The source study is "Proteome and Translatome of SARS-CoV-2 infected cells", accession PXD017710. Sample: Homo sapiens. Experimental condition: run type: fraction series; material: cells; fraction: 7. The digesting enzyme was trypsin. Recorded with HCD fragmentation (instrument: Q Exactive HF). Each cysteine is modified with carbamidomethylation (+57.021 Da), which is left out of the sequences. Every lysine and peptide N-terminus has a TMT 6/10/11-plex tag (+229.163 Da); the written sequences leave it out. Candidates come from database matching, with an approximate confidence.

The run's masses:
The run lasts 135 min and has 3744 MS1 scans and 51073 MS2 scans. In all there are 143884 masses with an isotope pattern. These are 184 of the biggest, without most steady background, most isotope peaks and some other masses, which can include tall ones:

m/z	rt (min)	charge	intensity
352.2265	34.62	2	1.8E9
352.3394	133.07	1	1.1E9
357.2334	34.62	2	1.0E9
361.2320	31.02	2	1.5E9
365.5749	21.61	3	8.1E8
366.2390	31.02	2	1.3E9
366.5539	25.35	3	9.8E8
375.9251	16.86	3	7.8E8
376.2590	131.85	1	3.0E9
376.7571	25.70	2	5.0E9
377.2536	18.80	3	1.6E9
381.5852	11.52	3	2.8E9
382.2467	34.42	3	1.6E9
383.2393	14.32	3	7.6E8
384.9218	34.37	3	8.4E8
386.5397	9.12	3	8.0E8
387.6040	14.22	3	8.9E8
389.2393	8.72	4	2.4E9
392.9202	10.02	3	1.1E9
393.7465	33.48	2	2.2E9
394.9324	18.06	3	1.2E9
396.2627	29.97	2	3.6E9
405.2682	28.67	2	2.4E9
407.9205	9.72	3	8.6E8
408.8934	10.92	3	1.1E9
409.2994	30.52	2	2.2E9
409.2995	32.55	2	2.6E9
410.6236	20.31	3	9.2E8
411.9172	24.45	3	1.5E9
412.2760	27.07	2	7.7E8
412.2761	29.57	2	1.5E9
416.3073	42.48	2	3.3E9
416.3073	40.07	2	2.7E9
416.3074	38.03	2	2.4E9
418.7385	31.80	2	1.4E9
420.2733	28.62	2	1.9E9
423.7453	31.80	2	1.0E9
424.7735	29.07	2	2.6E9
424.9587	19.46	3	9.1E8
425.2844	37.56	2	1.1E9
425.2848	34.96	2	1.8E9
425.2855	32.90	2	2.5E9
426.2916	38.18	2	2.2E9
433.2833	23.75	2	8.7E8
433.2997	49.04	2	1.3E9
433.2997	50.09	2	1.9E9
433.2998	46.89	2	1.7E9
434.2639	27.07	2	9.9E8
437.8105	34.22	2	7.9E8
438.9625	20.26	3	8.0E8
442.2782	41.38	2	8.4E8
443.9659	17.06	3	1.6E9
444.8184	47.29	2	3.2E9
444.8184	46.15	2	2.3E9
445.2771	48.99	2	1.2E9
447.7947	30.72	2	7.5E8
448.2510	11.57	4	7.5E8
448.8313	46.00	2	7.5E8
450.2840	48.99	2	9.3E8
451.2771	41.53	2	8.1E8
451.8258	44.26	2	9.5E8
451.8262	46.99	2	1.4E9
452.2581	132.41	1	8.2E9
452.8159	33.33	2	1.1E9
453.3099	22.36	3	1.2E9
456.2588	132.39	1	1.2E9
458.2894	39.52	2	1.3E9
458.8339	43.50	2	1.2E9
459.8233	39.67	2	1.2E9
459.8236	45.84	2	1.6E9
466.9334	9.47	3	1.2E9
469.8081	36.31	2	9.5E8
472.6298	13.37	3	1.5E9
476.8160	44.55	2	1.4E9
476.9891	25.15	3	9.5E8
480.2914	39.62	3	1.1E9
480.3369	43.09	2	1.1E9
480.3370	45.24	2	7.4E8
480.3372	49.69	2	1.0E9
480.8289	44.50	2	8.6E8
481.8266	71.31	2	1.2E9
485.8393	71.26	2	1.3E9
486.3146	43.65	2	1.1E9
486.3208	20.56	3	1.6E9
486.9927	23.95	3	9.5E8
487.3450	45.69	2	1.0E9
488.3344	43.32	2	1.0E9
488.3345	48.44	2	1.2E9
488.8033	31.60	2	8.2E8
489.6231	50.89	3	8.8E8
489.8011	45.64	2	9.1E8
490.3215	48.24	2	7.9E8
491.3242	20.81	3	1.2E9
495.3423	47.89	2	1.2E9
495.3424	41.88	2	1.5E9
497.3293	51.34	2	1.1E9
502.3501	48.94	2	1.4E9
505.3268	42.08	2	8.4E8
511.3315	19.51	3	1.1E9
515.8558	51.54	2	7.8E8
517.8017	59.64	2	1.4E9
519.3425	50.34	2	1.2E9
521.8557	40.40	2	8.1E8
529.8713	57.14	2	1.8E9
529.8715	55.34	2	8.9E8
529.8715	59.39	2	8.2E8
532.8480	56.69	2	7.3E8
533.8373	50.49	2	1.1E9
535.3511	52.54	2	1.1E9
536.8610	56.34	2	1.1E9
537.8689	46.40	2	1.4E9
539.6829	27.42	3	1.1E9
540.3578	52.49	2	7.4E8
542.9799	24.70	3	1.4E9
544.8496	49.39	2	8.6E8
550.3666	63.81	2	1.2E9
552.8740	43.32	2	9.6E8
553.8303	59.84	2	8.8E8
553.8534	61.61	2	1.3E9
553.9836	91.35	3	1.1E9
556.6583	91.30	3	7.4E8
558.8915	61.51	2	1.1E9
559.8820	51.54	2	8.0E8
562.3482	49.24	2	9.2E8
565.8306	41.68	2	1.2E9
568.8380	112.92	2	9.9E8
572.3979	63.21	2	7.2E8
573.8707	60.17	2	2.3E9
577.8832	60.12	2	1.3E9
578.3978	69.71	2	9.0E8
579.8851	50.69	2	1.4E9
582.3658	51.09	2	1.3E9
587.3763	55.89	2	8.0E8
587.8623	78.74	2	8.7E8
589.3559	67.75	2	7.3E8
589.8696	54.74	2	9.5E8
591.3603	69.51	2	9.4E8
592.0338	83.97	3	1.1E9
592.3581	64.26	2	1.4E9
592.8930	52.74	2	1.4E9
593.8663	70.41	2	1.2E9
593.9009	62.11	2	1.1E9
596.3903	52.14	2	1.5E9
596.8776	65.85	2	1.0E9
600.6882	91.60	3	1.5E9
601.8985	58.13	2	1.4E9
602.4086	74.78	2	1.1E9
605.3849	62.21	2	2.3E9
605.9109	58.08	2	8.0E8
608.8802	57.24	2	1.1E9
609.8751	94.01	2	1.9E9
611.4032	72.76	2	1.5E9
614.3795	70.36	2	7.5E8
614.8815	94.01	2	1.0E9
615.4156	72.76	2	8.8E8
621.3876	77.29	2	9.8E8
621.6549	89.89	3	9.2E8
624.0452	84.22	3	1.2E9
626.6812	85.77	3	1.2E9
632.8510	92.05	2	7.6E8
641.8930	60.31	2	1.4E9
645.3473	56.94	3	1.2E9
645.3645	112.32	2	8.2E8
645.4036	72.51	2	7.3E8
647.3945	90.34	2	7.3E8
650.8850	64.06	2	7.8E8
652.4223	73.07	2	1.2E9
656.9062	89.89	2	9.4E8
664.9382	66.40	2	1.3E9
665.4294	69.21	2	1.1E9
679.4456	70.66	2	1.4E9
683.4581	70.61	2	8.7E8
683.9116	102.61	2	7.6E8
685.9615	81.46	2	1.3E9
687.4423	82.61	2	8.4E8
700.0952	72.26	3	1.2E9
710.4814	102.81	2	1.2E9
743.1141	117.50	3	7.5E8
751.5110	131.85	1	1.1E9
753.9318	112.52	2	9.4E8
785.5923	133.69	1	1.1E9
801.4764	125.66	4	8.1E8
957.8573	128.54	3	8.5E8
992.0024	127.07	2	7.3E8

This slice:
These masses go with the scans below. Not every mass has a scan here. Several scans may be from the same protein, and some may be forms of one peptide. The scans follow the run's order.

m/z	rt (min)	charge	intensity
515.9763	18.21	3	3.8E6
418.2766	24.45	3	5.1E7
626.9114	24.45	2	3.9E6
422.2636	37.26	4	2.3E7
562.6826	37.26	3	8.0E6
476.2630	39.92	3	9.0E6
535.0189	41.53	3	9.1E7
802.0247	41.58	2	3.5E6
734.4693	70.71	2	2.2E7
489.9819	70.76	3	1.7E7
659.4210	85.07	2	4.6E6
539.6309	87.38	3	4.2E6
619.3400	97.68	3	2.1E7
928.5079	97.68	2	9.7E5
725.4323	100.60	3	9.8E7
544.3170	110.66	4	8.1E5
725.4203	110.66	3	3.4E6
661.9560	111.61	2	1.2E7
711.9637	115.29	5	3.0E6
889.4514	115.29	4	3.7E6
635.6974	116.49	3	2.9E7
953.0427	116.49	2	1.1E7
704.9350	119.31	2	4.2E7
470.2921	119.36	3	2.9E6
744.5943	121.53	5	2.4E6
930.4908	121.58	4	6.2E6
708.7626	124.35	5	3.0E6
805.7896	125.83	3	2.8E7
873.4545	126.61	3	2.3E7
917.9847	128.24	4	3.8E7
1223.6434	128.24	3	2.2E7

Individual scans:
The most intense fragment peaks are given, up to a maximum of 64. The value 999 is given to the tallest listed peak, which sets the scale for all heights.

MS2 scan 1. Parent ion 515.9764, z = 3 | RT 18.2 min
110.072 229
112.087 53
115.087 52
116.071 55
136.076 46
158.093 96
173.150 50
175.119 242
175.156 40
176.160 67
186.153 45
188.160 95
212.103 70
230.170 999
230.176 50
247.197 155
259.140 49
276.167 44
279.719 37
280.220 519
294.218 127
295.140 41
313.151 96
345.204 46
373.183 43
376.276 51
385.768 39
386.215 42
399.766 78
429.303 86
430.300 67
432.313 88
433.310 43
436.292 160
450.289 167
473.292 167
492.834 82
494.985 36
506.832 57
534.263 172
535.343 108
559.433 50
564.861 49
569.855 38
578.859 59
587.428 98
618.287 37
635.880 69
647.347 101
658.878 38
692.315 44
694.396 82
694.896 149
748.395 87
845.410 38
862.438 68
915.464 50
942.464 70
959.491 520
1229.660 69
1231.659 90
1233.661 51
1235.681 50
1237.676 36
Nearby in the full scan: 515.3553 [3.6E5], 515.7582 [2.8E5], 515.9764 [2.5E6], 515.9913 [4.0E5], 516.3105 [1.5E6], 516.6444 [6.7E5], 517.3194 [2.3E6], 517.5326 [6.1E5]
Call: KPNTLGSNTR (0.99)
Matched peaks:
y1 +R: 175.119
y2 +T: 276.167
y5 +GSN: 534.263
y6 +L: 647.347
y7 +T: 748.395
y8 +N: 862.438
y9 +P: 959.491
b1 +K: 587.428
b1++: 294.218
b3++ +PN: 399.766
b4++ +T: 450.289
b5++ +L: 506.832
b6++ +G: 535.343
b7++ +S: 578.859
b8++ +N: 635.880
y1-NH3: 158.093
y2-NH3: 259.140
y3-NH3: 373.183
y8-NH3: 845.410
y9-NH3: 942.464
b7-H2O++: 569.855
a1: 559.433
PNT-H2O internal: 295.140
PNT internal: 313.151
R-NH3 immonium: 112.087
cleaved tag: 230.170

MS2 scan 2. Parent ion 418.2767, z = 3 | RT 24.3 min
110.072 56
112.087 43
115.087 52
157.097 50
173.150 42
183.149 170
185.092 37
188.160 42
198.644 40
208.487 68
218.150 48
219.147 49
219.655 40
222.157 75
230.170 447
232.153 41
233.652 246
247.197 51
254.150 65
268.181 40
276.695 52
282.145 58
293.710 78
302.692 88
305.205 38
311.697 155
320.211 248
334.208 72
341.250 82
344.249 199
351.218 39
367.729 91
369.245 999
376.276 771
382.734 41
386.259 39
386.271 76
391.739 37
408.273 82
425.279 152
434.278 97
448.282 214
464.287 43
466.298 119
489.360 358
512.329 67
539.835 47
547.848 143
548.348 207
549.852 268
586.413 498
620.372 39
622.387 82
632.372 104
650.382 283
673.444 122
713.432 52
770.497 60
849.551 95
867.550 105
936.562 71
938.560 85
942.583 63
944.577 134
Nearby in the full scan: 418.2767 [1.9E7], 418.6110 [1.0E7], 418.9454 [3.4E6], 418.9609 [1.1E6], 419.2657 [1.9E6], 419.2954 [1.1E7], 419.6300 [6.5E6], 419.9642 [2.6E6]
Call: RPPSPIK (0.99)
Matched peaks:
y1 +K: 376.276
y2 +I: 489.360
y3 +P: 586.413
y3++: 293.710
y4 +S: 673.444
y5 +P: 770.497
y6 +P: 867.550
y6++: 434.278
b1 +R: 386.271
b4++ +PPS: 334.208
b5++ +P: 382.734
b2-NH3: 466.298
b2-NH3++: 233.652
b4-NH3: 650.382
PPS internal: 282.145
R-NH3 immonium: 112.087
cleaved tag: 230.170

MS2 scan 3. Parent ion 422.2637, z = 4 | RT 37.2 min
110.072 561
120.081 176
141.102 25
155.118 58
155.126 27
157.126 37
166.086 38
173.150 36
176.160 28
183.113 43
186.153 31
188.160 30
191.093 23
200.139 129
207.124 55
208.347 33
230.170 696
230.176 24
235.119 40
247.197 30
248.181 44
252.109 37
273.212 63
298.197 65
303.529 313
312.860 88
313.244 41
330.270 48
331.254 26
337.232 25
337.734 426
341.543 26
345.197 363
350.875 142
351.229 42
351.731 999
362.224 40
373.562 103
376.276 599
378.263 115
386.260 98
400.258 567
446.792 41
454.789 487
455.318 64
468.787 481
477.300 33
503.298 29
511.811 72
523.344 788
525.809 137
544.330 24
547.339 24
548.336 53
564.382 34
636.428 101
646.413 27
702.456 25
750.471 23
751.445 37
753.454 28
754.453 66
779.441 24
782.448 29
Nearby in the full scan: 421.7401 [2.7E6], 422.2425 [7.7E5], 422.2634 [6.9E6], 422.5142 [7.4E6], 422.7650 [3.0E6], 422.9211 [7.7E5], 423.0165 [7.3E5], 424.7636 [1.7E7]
Call: DKPHNIFK (0.99)
Matched peaks:
y1 +K: 376.276
y2 +F: 523.344
y3 +I: 636.428
y4 +N: 750.471
b1 +D: 345.197
b2 +K: 702.456
b2++: 351.731
b3++ +P: 400.258
b4++ +H: 468.787
b4+++: 312.860
b5++ +N: 525.809
b5+++: 350.875
PH-CO internal: 207.124
PH internal: 235.119
HN internal: 252.109
KP internal: 455.318
H immonium: 110.072
F immonium: 120.081
cleaved tag: 230.170

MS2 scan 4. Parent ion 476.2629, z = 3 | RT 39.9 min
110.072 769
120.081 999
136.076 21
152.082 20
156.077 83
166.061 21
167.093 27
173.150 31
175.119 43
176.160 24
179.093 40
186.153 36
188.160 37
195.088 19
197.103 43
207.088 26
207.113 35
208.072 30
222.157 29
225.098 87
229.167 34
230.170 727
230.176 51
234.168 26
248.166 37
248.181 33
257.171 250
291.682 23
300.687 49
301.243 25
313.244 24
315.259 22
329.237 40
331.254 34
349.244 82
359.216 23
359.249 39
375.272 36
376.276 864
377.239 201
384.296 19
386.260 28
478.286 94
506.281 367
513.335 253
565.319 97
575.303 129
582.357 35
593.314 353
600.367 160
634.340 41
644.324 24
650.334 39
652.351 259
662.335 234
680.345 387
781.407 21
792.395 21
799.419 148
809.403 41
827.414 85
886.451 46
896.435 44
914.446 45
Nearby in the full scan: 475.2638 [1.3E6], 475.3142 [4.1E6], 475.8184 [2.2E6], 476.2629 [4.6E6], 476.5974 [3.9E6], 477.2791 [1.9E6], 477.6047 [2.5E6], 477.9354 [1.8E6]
Call: FESSFSHK (0.99)
Matched peaks:
y1 +K: 376.276
y2 +H: 513.335
y2++: 257.171
y3 +S: 600.367
y3++: 300.687
b1 +F: 377.239
b2 +E: 506.281
b3 +S: 593.314
b4 +S: 680.345
b5 +F: 827.414
b6 +S: 914.446
y1-NH3: 359.249
y3-H2O: 582.357
y3-H2O++: 291.682
b3-H2O: 575.303
b4-H2O: 662.335
b5-H2O: 809.403
b6-H2O: 896.435
a1: 349.244
a2: 478.286
a3: 565.319
a4: 652.351
a5: 799.419
a6: 886.451
SH-CO internal: 197.103
SH-H2O internal: 207.088
SH internal: 225.098
H immonium: 110.072
F immonium: 120.081
cleaved tag: 230.170

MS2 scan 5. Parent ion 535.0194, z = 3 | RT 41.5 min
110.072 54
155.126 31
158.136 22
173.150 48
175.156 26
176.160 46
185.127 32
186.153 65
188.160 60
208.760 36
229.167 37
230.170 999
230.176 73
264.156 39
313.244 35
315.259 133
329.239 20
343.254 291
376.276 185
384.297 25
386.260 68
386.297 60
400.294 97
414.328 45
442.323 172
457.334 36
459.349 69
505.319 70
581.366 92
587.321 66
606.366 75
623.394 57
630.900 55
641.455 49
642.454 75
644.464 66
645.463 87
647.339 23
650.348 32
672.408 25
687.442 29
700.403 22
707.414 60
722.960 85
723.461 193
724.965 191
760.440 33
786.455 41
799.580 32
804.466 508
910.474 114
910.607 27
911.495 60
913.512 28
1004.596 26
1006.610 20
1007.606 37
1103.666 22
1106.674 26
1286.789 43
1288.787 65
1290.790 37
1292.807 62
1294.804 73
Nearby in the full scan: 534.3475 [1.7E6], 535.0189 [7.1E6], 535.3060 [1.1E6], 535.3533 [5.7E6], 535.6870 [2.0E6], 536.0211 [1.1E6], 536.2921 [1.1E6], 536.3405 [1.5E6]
Call: LVKPTTEK (0.99)
Matched peaks:
y1 +K: 376.276
y2 +E: 505.319
y3 +T: 606.366
y4 +T: 707.414
y5 +P: 804.466
y6++ +K: 581.366
y7++ +V: 630.900
b1 +L: 343.254
b2 +V: 442.323
b3 +K: 799.580
b3++: 400.294
y5-H2O: 786.455
a1: 315.259
a2: 414.328
cleaved tag: 230.170

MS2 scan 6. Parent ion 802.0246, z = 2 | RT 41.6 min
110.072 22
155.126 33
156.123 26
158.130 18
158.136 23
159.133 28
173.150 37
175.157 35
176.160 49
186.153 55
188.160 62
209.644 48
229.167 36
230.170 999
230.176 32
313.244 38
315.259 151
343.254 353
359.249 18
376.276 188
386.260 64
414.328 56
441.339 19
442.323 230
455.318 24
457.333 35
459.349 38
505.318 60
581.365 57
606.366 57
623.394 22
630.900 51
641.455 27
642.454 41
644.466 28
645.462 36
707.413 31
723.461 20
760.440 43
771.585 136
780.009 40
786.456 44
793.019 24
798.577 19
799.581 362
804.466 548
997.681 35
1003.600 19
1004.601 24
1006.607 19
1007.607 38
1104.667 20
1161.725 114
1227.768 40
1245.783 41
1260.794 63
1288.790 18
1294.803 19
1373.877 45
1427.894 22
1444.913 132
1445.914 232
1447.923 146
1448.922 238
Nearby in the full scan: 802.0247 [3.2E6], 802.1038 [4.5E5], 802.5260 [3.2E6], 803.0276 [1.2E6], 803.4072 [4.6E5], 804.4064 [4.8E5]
The same neutral mass as scan 5, in a different charge state and at about the same time. Shared peaks include that scan's b3, y1, y2, y3, y4, y5, y6++ and y7++.
Call: LVKPTTEK (0.99)
Matched peaks:
y1 +K: 376.276
y2 +E: 505.318
y3 +T: 606.366
y4 +T: 707.413
y5 +P: 804.466
y6 +K: 1161.725
y6++: 581.365
y7 +V: 1260.794
y7++: 630.900
b1 +L: 343.254
b2 +V: 442.323
b3 +K: 799.581
b5 +PT: 997.681
b7 +TE: 1227.768
y1-NH3: 359.249
y5-H2O: 786.456
a1: 315.259
a2: 414.328
a3: 771.585
parent-H2O++: 793.019
KP internal: 455.318
VK internal: 457.333
cleaved tag: 230.170

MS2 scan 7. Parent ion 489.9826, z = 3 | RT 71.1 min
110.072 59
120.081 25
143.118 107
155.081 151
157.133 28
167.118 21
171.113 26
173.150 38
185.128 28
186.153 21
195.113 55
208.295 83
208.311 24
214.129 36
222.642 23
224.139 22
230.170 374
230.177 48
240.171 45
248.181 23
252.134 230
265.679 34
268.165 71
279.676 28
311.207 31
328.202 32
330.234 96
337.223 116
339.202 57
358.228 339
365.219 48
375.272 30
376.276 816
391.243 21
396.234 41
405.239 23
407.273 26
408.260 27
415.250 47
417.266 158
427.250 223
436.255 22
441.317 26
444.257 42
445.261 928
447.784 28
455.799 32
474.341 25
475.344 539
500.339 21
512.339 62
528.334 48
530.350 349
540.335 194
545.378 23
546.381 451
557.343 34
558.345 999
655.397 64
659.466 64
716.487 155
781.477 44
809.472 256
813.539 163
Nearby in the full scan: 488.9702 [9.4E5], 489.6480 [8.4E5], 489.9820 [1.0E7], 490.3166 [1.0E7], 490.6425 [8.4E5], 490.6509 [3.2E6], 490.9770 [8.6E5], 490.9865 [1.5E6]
Call: QSLPPGLAVK (0.99)
Matched peaks:
y1 +K: 376.276
y2 +V: 475.344
y3 +A: 546.381
y4 +L: 659.466
y4++: 330.234
y5 +G: 716.487
y6 +P: 813.539
y6++: 407.273
y7++ +P: 455.799
y8++ +L: 512.339
b1 +Q: 358.228
b2 +S: 445.261
b3 +L: 558.345
b4 +P: 655.397
b6 +PG: 809.472
b2-H2O: 427.250
b3-H2O: 540.335
a2: 417.266
a3: 530.350
a6: 781.477
GL-CO internal: 143.118
PG internal: 155.081
LA-CO internal: 157.133
PP-CO internal: 167.118
GL internal: 171.113
LA internal: 185.128
PP internal: 195.113
PPG internal: 252.134
PGL internal: 268.165
PGLA internal: 339.202
LPPG internal: 365.219
PPGLA internal: 436.255
cleaved tag: 230.170

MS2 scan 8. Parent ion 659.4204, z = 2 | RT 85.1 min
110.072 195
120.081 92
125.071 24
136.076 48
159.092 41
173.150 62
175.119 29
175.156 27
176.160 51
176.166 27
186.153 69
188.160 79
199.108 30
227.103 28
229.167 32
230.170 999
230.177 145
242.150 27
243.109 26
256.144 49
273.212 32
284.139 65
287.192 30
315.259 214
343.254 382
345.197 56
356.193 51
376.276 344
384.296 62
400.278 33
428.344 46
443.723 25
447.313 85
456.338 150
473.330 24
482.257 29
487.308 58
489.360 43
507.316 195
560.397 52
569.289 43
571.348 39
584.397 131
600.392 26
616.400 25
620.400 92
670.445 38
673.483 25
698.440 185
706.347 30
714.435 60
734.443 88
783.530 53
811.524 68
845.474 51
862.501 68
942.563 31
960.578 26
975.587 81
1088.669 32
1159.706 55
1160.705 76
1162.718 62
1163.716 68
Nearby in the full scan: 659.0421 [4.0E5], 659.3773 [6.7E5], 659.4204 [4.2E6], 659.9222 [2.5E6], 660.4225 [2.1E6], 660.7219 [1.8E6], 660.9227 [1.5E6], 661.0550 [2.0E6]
Call: LIQNIMK (0.99)
Matched peaks:
y1 +K: 376.276
y2 +M: 507.316
y3 +I: 620.400
y4 +N: 734.443
y5 +Q: 862.501
y6 +I: 975.587
b1 +L: 343.254
b2 +I: 456.338
b3 +Q: 584.397
b4 +N: 698.440
b5 +I: 811.524
b6 +M: 942.563
y5-NH3: 845.474
a1: 315.259
a2: 428.344
a4: 670.445
a5: 783.530
IQN internal: 356.193
cleaved tag: 230.170

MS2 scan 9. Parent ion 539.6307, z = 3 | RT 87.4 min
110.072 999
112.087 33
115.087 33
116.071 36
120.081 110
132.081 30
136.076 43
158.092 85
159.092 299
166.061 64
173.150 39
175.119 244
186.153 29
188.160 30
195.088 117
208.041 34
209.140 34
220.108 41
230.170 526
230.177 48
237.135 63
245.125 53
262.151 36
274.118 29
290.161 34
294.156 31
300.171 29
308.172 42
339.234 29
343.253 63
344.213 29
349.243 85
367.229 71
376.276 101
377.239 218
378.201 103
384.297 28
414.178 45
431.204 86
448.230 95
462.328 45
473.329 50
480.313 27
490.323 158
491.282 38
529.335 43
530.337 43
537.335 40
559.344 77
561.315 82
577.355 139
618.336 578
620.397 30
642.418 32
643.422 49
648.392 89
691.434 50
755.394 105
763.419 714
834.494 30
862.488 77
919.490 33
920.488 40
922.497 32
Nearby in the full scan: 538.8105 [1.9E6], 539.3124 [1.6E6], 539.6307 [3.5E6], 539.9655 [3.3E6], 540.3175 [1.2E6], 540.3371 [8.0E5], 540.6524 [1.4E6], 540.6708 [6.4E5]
Call: FISADVHGIWSR (0.99)
Matched peaks:
y1 +R: 175.119
y2 +S: 262.151
y3 +W: 448.230
y4 +I: 561.315
y5 +G: 618.336
y6 +H: 755.394
y6++: 378.201
b1 +F: 377.239
b2 +I: 490.323
b3 +S: 577.355
b4 +A: 648.392
b5 +D: 763.419
b6 +V: 862.488
y1-NH3: 158.092
y2-NH3: 245.125
y3-NH3: 431.204
b3-H2O: 559.344
a1: 349.243
a2: 462.328
a4: 620.397
a6: 834.494
HG internal: 195.088
VH-CO internal: 209.140
VH internal: 237.135
WS internal: 274.118
VHG internal: 294.156
IW internal: 300.171
HGI internal: 308.172
H immonium: 110.072
R-NH3 immonium: 112.087
F immonium: 120.081
W immonium: 159.092
cleaved tag: 230.170

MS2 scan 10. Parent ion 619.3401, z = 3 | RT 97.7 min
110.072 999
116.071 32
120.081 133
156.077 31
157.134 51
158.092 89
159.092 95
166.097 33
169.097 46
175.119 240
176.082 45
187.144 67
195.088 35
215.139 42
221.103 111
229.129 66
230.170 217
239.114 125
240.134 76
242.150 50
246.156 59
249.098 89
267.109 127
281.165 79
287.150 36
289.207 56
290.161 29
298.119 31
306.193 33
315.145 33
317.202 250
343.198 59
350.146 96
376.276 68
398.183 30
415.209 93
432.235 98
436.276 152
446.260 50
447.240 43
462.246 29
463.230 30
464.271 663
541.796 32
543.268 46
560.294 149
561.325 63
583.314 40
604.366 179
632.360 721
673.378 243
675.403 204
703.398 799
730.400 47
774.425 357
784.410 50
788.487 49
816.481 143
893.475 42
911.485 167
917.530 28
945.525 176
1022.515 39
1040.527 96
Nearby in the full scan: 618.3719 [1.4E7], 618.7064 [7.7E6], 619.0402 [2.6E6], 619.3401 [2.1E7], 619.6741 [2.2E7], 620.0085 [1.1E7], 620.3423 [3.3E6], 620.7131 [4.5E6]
Call: SFPAAIEHTIQWAR (0.99)
Matched peaks:
y1 +R: 175.119
y2 +A: 246.156
y3 +W: 432.235
y4 +Q: 560.294
y5 +I: 673.378
y6 +T: 774.425
y7 +H: 911.485
y8 +E: 1040.527
b1 +S: 317.202
b2 +F: 464.271
b3 +P: 561.325
b4 +A: 632.360
b5 +A: 703.398
b6 +I: 816.481
b7 +E: 945.525
b8++ +H: 541.796
y1-NH3: 158.092
y2-NH3: 229.129
y3-NH3: 415.209
y4-NH3: 543.268
y7-H2O: 893.475
y7-H2O++: 447.240
y8-H2O: 1022.515
b2-H2O: 446.260
b9-H2O++: 583.314
a1: 289.207
a2: 436.276
a4: 604.366
a5: 675.403
a6: 788.487
a7: 917.530
PA internal: 169.097
TI-CO internal: 187.144
TI internal: 215.139
HT-H2O internal: 221.103
HT internal: 239.114
PAA internal: 240.134
IQ internal: 242.150
EH-H2O internal: 249.098
EH internal: 267.109
QW-CO internal: 287.150
QW internal: 315.145
TIQ internal: 343.198
H immonium: 110.072
F immonium: 120.081
W immonium: 159.092
cleaved tag: 230.170

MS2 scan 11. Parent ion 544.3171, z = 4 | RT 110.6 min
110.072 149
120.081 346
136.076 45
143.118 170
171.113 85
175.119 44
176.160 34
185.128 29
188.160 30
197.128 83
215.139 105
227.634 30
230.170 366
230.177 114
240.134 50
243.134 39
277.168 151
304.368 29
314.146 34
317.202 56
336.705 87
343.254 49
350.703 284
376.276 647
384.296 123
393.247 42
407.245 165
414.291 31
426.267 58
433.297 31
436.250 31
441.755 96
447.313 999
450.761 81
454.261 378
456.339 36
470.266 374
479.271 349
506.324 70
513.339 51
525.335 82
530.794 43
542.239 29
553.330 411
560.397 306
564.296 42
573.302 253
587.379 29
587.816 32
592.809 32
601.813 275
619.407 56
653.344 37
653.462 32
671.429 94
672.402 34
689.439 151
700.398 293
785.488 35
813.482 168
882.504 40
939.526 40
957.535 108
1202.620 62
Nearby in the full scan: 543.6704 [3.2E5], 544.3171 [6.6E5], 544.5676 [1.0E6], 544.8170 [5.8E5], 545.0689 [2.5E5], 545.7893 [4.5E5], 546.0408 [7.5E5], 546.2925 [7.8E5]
Call: SHVFLSGMGGLGLEIAK (0.99)
Matched peaks:
y1 +K: 376.276
y2 +A: 447.313
y3 +I: 560.397
y4 +E: 689.439
b1 +S: 317.202
b2 +H: 454.261
b2++: 227.634
b3 +V: 553.330
b3++: 277.168
b4 +F: 700.398
b4++: 350.703
b5 +L: 813.482
b5++: 407.245
b6++ +S: 450.761
b7 +G: 957.535
b7++: 479.271
b9++ +MG: 573.302
b10 +G: 1202.620
b10++: 601.813
y4-H2O: 671.429
y8-H2O++: 506.324
b2-H2O: 436.250
b6-H2O: 882.504
b6-H2O++: 441.755
b7-H2O: 939.526
b7-H2O++: 470.266
b9-H2O++: 564.296
b10-H2O++: 592.809
a2: 426.267
a3: 525.335
a4: 672.402
a5: 785.488
GL-CO internal: 143.118
GL internal: 171.113
IA internal: 185.128
LE-CO internal: 215.139
LE internal: 243.134
H immonium: 110.072
F immonium: 120.081
cleaved tag: 230.170

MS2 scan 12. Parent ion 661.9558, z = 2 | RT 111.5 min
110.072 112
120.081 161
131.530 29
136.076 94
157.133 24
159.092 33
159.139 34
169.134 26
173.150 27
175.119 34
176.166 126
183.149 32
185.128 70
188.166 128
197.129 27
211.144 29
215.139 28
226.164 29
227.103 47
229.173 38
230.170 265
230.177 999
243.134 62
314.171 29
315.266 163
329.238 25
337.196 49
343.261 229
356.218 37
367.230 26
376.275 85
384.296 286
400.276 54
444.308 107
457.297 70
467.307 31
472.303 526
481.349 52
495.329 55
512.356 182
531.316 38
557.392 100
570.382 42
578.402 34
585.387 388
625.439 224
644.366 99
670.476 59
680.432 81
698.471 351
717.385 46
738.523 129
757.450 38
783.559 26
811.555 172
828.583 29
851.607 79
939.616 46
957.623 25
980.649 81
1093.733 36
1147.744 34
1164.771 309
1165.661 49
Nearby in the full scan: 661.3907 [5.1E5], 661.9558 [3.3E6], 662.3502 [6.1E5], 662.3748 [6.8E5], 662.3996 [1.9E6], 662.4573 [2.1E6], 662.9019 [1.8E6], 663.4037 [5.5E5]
Call: none found

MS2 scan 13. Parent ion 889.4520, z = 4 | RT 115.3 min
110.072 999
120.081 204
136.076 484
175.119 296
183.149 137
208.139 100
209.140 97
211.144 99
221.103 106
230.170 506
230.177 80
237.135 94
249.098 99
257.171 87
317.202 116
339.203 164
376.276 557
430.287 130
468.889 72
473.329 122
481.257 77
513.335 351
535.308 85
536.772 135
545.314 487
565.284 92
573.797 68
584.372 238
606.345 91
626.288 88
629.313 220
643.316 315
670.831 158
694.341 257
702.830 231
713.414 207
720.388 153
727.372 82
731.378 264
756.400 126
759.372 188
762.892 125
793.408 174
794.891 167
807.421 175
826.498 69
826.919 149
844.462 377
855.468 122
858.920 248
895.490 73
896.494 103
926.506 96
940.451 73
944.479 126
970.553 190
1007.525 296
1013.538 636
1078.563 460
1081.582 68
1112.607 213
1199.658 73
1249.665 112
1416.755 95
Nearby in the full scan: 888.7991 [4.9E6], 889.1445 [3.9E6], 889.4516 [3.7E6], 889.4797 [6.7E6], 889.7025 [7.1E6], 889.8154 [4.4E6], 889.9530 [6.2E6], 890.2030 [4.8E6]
Call: AYAANSHQGQM(ox)LAQYIESFTQGSIEAHK (0.99)
Matched peaks:
y1 +K: 376.276
y2 +H: 513.335
y2++: 257.171
y3 +A: 584.372
y4 +E: 713.414
y5 +I: 826.498
y7 +GS: 970.553
y9 +TQ: 1199.658
b3 +AYA: 535.308
b4 +A: 606.345
b5 +N: 720.388
b6 +S: 807.421
b7 +H: 944.479
b8++ +Q: 536.772
b9++ +G: 565.284
b10++ +Q: 629.313
b11++ +M(ox): 702.830
b12++ +L: 759.372
b13++ +A: 794.891
b14++ +Q: 858.920
b15++ +Y: 940.451
y8-NH3: 1081.582
H immonium: 110.072
F immonium: 120.081
Y immonium: 136.076
cleaved tag: 230.170

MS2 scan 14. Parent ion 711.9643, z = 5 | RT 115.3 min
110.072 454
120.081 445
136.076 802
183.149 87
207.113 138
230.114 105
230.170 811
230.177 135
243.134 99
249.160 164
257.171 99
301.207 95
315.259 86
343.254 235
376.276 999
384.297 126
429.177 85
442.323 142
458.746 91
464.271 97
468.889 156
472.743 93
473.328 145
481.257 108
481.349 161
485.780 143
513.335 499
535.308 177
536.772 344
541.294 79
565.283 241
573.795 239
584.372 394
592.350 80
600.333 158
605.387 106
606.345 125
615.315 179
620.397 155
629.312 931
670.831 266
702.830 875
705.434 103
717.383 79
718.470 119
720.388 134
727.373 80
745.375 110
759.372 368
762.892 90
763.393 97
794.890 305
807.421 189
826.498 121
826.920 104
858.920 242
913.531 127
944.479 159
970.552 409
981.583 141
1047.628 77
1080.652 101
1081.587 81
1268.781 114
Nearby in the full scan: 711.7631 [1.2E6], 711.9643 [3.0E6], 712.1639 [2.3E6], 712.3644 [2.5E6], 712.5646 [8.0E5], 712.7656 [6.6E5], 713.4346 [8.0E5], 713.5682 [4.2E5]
Call: AYAANSHQGQM(ox)LAQYIESFTQGSIEAHK with an M+1 precursor (0.99)
Matched peaks:
y1 +K: 376.276
y2 +H: 513.335
y2++: 257.171
y3 +A: 584.372
y5 +IE: 826.498
y6 +S: 913.531
y7 +G: 970.552
y7++: 485.780
y9++ +TQ: 600.333
y11++ +SF: 717.383
b1 +A: 301.207
b2 +Y: 464.271
b3 +A: 535.308
b4 +A: 606.345
b5 +N: 720.388
b6 +S: 807.421
b7 +H: 944.479
b7++: 472.743
b8++ +Q: 536.772
b9++ +G: 565.283
b10++ +Q: 629.312
b11++ +M(ox): 702.830
b12++ +L: 759.372
b13++ +A: 794.890
b14++ +Q: 858.920
y8-NH3: 1081.587
y8-NH3++: 541.294
TQ internal: 230.114
IE internal: 243.134
H immonium: 110.072
F immonium: 120.081
Y immonium: 136.076
cleaved tag: 230.170

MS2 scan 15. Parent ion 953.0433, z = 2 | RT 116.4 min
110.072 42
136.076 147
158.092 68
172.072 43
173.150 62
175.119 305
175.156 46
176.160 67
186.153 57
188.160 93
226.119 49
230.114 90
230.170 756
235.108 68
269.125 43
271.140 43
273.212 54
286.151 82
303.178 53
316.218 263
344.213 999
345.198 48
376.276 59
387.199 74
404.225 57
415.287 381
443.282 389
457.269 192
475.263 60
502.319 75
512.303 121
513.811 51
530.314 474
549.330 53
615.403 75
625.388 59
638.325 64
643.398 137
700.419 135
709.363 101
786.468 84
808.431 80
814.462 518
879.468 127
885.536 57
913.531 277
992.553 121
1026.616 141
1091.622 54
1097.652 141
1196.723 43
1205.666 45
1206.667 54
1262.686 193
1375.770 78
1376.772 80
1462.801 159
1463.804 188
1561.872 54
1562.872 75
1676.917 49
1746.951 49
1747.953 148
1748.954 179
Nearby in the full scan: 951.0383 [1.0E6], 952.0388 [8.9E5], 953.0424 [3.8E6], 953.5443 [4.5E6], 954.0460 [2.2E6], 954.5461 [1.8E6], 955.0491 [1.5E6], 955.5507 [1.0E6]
Call: NVSLGNVLAVAYATQR (0.99)
Matched peaks:
y1 +R: 175.119
y2 +Q: 303.178
y3 +T: 404.225
y4 +A: 475.263
y5 +Y: 638.325
y6 +A: 709.363
y7 +V: 808.431
y8 +A: 879.468
y9 +L: 992.553
y10 +V: 1091.622
y11 +N: 1205.666
y12 +G: 1262.686
y13 +L: 1375.770
y14 +S: 1462.801
y15 +V: 1561.872
b1 +N: 344.213
b2 +V: 443.282
b3 +S: 530.314
b4 +L: 643.398
b5 +G: 700.419
b6 +N: 814.462
b7 +V: 913.531
b8 +L: 1026.616
b9 +A: 1097.652
b10 +V: 1196.723
y1-NH3: 158.092
y2-NH3: 286.151
y3-NH3: 387.199
b3-H2O: 512.303
b4-H2O: 625.388
a1: 316.218
a2: 415.287
a3: 502.319
a4: 615.403
a6: 786.468
a7: 885.536
GN internal: 172.072
TQ internal: 230.114
AY internal: 235.108
GNV internal: 271.140
Y immonium: 136.076
cleaved tag: 230.170
y11 isotope: 1206.667
y13 isotope: 1376.772
y14 isotope: 1463.804
y15 isotope: 1562.872

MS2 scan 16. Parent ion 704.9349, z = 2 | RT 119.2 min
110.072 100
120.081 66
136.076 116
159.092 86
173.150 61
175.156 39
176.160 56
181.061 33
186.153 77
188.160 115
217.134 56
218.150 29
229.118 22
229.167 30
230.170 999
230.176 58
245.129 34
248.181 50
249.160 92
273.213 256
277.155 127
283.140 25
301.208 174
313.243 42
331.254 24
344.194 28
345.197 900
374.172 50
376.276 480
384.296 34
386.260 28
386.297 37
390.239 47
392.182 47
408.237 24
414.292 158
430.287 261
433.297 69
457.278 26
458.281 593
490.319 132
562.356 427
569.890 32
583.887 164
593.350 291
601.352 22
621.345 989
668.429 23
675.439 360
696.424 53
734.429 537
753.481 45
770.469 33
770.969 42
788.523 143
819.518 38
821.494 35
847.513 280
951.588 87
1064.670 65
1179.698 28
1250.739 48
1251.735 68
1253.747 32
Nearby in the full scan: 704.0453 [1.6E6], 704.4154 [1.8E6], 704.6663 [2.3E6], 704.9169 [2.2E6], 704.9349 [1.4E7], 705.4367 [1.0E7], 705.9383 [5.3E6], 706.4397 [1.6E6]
Call: DLYILWK (0.99)
Matched peaks:
y1 +K: 376.276
y2 +W: 562.356
y3 +L: 675.439
y4 +I: 788.523
y5 +Y: 951.588
y6 +L: 1064.670
b1 +D: 345.197
b2 +L: 458.281
b3 +Y: 621.345
b4 +I: 734.429
b5 +L: 847.513
a2: 430.287
a3: 593.350
a5: 819.518
parent-NH3++: 696.424
LY-CO internal: 249.160
LY internal: 277.155
LYI internal: 390.239
Y immonium: 136.076
W immonium: 159.092
cleaved tag: 230.170

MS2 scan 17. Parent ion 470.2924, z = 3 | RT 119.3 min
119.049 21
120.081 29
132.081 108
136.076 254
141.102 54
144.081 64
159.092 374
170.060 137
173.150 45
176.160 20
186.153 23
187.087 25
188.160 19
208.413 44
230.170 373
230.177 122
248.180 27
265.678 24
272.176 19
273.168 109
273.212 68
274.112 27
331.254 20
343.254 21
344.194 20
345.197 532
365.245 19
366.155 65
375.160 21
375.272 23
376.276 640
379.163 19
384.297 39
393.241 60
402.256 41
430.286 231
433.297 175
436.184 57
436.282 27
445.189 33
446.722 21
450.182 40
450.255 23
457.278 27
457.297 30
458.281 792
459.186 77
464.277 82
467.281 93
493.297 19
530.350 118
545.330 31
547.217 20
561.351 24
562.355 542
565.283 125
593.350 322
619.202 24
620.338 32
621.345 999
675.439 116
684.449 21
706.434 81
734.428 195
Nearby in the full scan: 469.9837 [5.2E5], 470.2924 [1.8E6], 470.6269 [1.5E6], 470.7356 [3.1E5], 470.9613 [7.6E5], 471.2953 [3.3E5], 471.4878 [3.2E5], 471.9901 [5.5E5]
The same neutral mass as scan 16, in a different charge state and at about the same time. The peaks in common include that scan's b1, b2, b3, b4, y1, y2 and y3.
Call: DLYILWK (0.99)
Matched peaks:
y1 +K: 376.276
y2 +W: 562.355
y3 +L: 675.439
b1 +D: 345.197
b2 +L: 458.281
b3 +Y: 621.345
b4 +I: 734.428
y2-NH3: 545.330
y2-NH3++: 273.168
a2: 430.286
a3: 593.350
a4: 706.434
Y immonium: 136.076
W immonium: 159.092
cleaved tag: 230.170

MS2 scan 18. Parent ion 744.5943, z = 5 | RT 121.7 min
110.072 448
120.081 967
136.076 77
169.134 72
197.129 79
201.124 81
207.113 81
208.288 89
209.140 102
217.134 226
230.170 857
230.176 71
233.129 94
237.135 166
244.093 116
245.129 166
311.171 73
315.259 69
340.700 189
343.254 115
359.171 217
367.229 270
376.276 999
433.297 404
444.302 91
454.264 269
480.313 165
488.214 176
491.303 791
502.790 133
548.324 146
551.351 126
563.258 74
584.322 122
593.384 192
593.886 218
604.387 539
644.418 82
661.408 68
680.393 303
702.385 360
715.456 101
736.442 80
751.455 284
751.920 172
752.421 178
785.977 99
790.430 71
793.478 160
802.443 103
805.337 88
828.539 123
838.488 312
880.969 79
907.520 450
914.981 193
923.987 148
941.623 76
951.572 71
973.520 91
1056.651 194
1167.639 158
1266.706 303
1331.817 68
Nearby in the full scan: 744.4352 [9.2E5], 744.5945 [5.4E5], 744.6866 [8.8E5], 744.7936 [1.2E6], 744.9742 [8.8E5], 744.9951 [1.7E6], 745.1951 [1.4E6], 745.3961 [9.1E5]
Call: HIAELNPYVHVTSSSVPFNETTDLSFLDK (0.99)
Matched peaks:
y1 +K: 376.276
y2 +D: 491.303
y3 +L: 604.387
y4 +F: 751.455
y5 +S: 838.488
y6 +L: 951.572
b1 +H: 367.229
b2 +I: 480.313
b3 +A: 551.351
b4 +E: 680.393
b4++: 340.700
b5 +L: 793.478
b6 +N: 907.520
b6++: 454.264
b7++ +P: 502.790
b8 +Y: 1167.639
b8++: 584.322
b9 +V: 1266.706
b10++ +H: 702.385
b11++ +V: 751.920
b12++ +T: 802.443
b14-NH3++: 880.969
b15-H2O++: 923.987
b16-H2O++: 973.520
VP-CO internal: 169.134
VP internal: 197.129
VT internal: 201.124
VH-CO internal: 209.140
PF-CO internal: 217.134
VH internal: 237.135
NE internal: 244.093
PF internal: 245.129
PFN internal: 359.171
PFNE internal: 488.214
H immonium: 110.072
F immonium: 120.081
Y immonium: 136.076
cleaved tag: 230.170
b11++ isotope: 752.421

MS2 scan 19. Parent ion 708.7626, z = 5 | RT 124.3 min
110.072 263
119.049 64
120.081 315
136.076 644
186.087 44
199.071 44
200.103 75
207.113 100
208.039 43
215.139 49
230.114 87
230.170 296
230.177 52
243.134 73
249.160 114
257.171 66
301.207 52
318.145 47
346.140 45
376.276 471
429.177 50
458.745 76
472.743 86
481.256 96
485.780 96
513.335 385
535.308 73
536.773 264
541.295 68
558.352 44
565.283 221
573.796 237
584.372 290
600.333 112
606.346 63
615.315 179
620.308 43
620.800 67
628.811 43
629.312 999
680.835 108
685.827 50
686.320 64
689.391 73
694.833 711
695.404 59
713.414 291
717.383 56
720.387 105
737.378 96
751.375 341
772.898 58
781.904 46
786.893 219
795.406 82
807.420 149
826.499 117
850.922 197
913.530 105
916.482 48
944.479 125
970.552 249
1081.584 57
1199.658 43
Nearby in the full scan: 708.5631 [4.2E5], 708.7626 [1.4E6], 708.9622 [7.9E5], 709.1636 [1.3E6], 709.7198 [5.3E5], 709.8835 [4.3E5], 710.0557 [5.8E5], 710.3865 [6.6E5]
Call: AYAANSHQGQMLAQYIESFTQGSIEAHK with an M+1 precursor (0.99)
Matched peaks:
y1 +K: 376.276
y2 +H: 513.335
y2++: 257.171
y3 +A: 584.372
y4 +E: 713.414
y5 +I: 826.499
y6 +S: 913.530
y7 +G: 970.552
y7++: 485.780
y9 +TQ: 1199.658
y9++: 600.333
y11++ +SF: 717.383
y12++ +E: 781.904
b1 +A: 301.207
b3 +YA: 535.308
b4 +A: 606.346
b5 +N: 720.387
b6 +S: 807.420
b7 +H: 944.479
b7++: 472.743
b8++ +Q: 536.773
b9++ +G: 565.283
b10++ +Q: 629.312
b11++ +M: 694.833
b12++ +L: 751.375
b13++ +A: 786.893
b14++ +Q: 850.922
y4-H2O: 695.404
y8-NH3: 1081.584
y8-NH3++: 541.295
y12-H2O++: 772.898
b10-H2O++: 620.308
b10-NH3++: 620.800
b11-H2O++: 685.827
b11-NH3++: 686.320
a7: 916.482
AN internal: 186.087
AQ internal: 200.103
IE-CO internal: 215.139
TQ internal: 230.114
IE internal: 243.134
H immonium: 110.072
F immonium: 120.081
Y immonium: 136.076
cleaved tag: 230.170

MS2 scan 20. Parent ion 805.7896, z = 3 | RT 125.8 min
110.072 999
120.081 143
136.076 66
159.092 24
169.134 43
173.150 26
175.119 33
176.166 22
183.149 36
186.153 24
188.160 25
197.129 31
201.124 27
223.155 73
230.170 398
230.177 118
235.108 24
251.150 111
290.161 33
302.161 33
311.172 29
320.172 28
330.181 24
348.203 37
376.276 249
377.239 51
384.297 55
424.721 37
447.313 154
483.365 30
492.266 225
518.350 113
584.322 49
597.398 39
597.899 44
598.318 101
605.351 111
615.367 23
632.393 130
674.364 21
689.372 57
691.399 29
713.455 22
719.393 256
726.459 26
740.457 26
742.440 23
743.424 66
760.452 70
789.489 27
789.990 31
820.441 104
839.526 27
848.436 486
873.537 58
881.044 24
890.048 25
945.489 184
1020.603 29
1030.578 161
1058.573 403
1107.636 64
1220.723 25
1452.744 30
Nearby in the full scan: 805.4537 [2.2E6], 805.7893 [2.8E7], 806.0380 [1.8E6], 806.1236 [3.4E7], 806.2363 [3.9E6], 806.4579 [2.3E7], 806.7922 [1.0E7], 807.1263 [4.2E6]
Call: FDLNEPLHLSFLQNAAK (0.99)
Matched peaks:
y1 +K: 376.276
y2 +A: 447.313
y3 +A: 518.350
y4 +N: 632.393
y5 +Q: 760.452
y6 +L: 873.537
y7 +F: 1020.603
y8 +S: 1107.636
y9 +L: 1220.723
b1 +F: 377.239
b2 +D: 492.266
b3 +L: 605.351
b4 +N: 719.393
b5 +E: 848.436
b6 +P: 945.489
b7 +L: 1058.573
b8++ +H: 598.318
y4-NH3: 615.367
y5-NH3: 743.424
b10-H2O++: 689.372
a4: 691.399
a5: 820.441
a7: 1030.578
LS internal: 201.124
LH-CO internal: 223.155
SF internal: 235.108
LH internal: 251.150
PLH internal: 348.203
H immonium: 110.072
F immonium: 120.081
cleaved tag: 230.170

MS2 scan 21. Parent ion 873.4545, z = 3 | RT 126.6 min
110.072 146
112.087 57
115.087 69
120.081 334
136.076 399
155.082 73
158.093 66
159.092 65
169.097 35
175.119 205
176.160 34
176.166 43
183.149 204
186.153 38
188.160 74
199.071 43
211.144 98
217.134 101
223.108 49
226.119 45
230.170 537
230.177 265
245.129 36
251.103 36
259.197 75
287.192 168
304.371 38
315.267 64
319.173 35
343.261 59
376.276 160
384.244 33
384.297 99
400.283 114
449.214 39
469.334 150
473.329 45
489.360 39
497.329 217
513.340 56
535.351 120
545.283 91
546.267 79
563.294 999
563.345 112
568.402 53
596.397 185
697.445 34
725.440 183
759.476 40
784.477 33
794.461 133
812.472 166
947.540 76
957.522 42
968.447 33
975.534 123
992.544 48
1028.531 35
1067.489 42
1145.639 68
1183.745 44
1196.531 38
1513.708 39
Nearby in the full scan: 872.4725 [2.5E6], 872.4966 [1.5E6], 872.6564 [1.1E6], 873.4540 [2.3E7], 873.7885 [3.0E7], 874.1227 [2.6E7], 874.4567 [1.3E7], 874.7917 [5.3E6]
Call: GPIVESYIGFIESYRDPFGSR (0.99)
Matched peaks:
y1 +R: 175.119
y3 +GS: 319.173
y5 +PF: 563.294
b1 +G: 287.192
b2 +P: 384.244
b3 +I: 497.329
b4 +V: 596.397
b5 +E: 725.440
b6 +S: 812.472
b7 +Y: 975.534
b9 +IG: 1145.639
b16++: 1028.531
y1-NH3: 158.093
y4-NH3: 449.214
y5-H2O: 545.283
y5-NH3: 546.267
y9-NH3: 1067.489
y10-NH3: 1196.531
y13-NH3: 1513.708
b6-H2O: 794.461
b7-H2O: 957.522
a1: 259.197
a3: 469.334
a4: 568.402
a5: 697.445
a6: 784.477
a7: 947.540
PI-CO internal: 183.149
PI internal: 211.144
PF-CO internal: 217.134
SY-CO internal: 223.108
PF internal: 245.129
SY internal: 251.103
R-NH3 immonium: 112.087
F immonium: 120.081
Y immonium: 136.076
cleaved tag: 230.170

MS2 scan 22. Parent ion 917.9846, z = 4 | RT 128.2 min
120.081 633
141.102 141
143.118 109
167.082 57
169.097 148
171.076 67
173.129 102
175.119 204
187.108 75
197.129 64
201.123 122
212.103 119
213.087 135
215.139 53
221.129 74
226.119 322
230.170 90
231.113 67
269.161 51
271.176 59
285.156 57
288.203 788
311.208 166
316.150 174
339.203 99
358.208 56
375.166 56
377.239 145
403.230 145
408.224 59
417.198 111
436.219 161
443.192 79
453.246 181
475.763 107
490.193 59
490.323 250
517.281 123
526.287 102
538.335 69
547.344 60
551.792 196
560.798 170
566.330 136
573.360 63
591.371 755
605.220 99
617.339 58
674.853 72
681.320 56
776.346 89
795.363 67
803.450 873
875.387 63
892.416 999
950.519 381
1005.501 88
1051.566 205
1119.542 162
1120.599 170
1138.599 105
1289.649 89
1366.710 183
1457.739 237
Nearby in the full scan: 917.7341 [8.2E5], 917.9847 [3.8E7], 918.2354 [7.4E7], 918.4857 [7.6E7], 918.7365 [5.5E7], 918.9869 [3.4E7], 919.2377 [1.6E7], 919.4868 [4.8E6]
Call: FLTPDFTSLDVLTFAGSGIPAGINIPNYDDLR (0.99)
Matched peaks:
y1 +R: 175.119
y2 +L: 288.203
y3 +D: 403.230
y5 +YD: 681.320
y6 +N: 795.363
y7 +P: 892.416
y8 +I: 1005.501
y9 +N: 1119.542
y11 +GI: 1289.649
y13 +PA: 1457.739
b1 +F: 377.239
b2 +L: 490.323
b3 +T: 591.371
b5 +PD: 803.450
b6 +F: 950.519
b7 +T: 1051.566
b8 +S: 1138.599
b10 +LD: 1366.710
y2-NH3: 271.176
y7-NH3: 875.387
b3-H2O: 573.360
PA-CO internal: 141.102
PA internal: 169.097
SL-CO internal: 173.129
LT-H2O internal: 197.129
SL internal: 201.123
PN internal: 212.103
PD internal: 213.087
LT internal: 215.139
PAG internal: 226.119
GIN internal: 285.156
SLD internal: 316.150
GIPA internal: 339.203
PNY internal: 375.166
TSLD internal: 417.198
PAGIN internal: 453.246
PNYD internal: 490.193
PAGINI internal: 566.330
PNYDD internal: 605.220
F immonium: 120.081
cleaved tag: 230.170

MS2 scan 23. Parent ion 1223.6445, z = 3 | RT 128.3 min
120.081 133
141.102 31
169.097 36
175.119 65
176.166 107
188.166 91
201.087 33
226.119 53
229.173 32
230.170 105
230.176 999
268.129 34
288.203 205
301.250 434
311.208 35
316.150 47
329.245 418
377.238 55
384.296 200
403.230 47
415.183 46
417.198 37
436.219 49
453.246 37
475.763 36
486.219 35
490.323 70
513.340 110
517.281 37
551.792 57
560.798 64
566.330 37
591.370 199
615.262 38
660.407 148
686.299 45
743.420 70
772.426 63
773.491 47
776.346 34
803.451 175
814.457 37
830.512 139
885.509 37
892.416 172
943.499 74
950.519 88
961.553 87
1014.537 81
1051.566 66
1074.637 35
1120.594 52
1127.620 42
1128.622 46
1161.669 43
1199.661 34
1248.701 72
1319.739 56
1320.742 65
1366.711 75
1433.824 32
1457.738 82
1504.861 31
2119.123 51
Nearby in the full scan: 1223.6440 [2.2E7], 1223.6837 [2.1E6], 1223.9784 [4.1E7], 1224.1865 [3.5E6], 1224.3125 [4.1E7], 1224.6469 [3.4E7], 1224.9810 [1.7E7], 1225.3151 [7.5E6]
Same neutral mass as scan 22, in a different charge state and at about the same time. Shared peaks include scan 22's b6, b7, b10, y1, y2, y3, y7 and y13.
Call: FLTPDFTSLDVLTFAGSGIPAGINIPNYDDLR (0.90)
Matched peaks:
y1 +R: 175.119
y2 +L: 288.203
y3 +D: 403.230
y7: 892.416
y13: 1457.738
b1 +F: 377.238
b2 +L: 490.323
b3 +T: 591.370
b5 +PD: 803.451
b6 +F: 950.519
b7 +T: 1051.566
b10 +SLD: 1366.711
b8-H2O: 1120.594
PAG internal: 226.119
SLD internal: 316.150
TSLD internal: 417.198
PAGIN internal: 453.246
PAGINI internal: 566.330
F immonium: 120.081
cleaved tag: 230.170

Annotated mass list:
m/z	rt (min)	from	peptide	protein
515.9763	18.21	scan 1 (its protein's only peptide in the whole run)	KPNTLGSNTR	UGT2B15 (or a close relative) (rests on one peptide)
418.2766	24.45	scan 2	RPPSPIK	UBA6
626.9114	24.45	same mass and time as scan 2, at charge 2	RPPSPIK	UBA6
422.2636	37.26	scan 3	DKPHNIFK	DNAJB1
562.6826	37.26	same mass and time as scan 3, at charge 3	DKPHNIFK	DNAJB1
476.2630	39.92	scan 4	FESSFSHK	UBA6
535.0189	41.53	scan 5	LVKPTTEK	UBA6
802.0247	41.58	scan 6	LVKPTTEK	UBA6
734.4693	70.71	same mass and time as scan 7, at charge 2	QSLPPGLAVK	RPL38
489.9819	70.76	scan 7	QSLPPGLAVK	RPL38
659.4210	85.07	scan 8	LIQNIMK	NFS1
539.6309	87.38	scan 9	FISADVHGIWSR	UBA6
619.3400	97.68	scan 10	SFPAAIEHTIQWAR	UBA6
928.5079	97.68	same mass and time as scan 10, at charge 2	SFPAAIEHTIQWAR	UBA6
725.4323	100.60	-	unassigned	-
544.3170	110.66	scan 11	SHVFLSGMGGLGLEIAK	UBA6
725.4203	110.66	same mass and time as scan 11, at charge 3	SHVFLSGMGGLGLEIAK	UBA6
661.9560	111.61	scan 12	unassigned	-
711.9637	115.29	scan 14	AYAANSHQGQM(ox)LAQYIESFTQGSIEAHK with an M+1 precursor	DPP3
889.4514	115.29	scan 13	AYAANSHQGQM(ox)LAQYIESFTQGSIEAHK	DPP3
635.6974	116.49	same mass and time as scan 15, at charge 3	NVSLGNVLAVAYATQR	DPP3
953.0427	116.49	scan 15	NVSLGNVLAVAYATQR	DPP3
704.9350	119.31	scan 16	DLYILWK	DPP3
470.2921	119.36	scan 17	DLYILWK	DPP3
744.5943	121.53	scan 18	HIAELNPYVHVTSSSVPFNETTDLSFLDK	UBA6
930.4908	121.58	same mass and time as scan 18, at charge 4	HIAELNPYVHVTSSSVPFNETTDLSFLDK	UBA6
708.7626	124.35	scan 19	AYAANSHQGQMLAQYIESFTQGSIEAHK with an M+1 precursor	DPP3
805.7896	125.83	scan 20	FDLNEPLHLSFLQNAAK	UBA6
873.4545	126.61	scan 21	GPIVESYIGFIESYRDPFGSR	DPP3
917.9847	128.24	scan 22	FLTPDFTSLDVLTFAGSGIPAGINIPNYDDLR	DPP3
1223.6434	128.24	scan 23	FLTPDFTSLDVLTFAGSGIPAGINIPNYDDLR	DPP3

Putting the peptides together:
- Scans 2, 4, 5, 6, 9, 10, 11, 18 and 20: 8 peptides of Ubiquitin-like modifier-activating enzyme 6 (UBA6, A0AVT1). These scans cover residues 62-78, 125-153, 183-194, 629-642, 645-652, 740-763 and 1012-1019 of its 1052 residues.
- Scans 13, 14, 15, 16, 17, 19, 21, 22 and 23: 5 peptides of Dipeptidyl peptidase 3 (DPP3, Q9NY33). These scans cover residues 267-294, 305-325, 368-399, 406-421 and 433-439 of its 737 residues.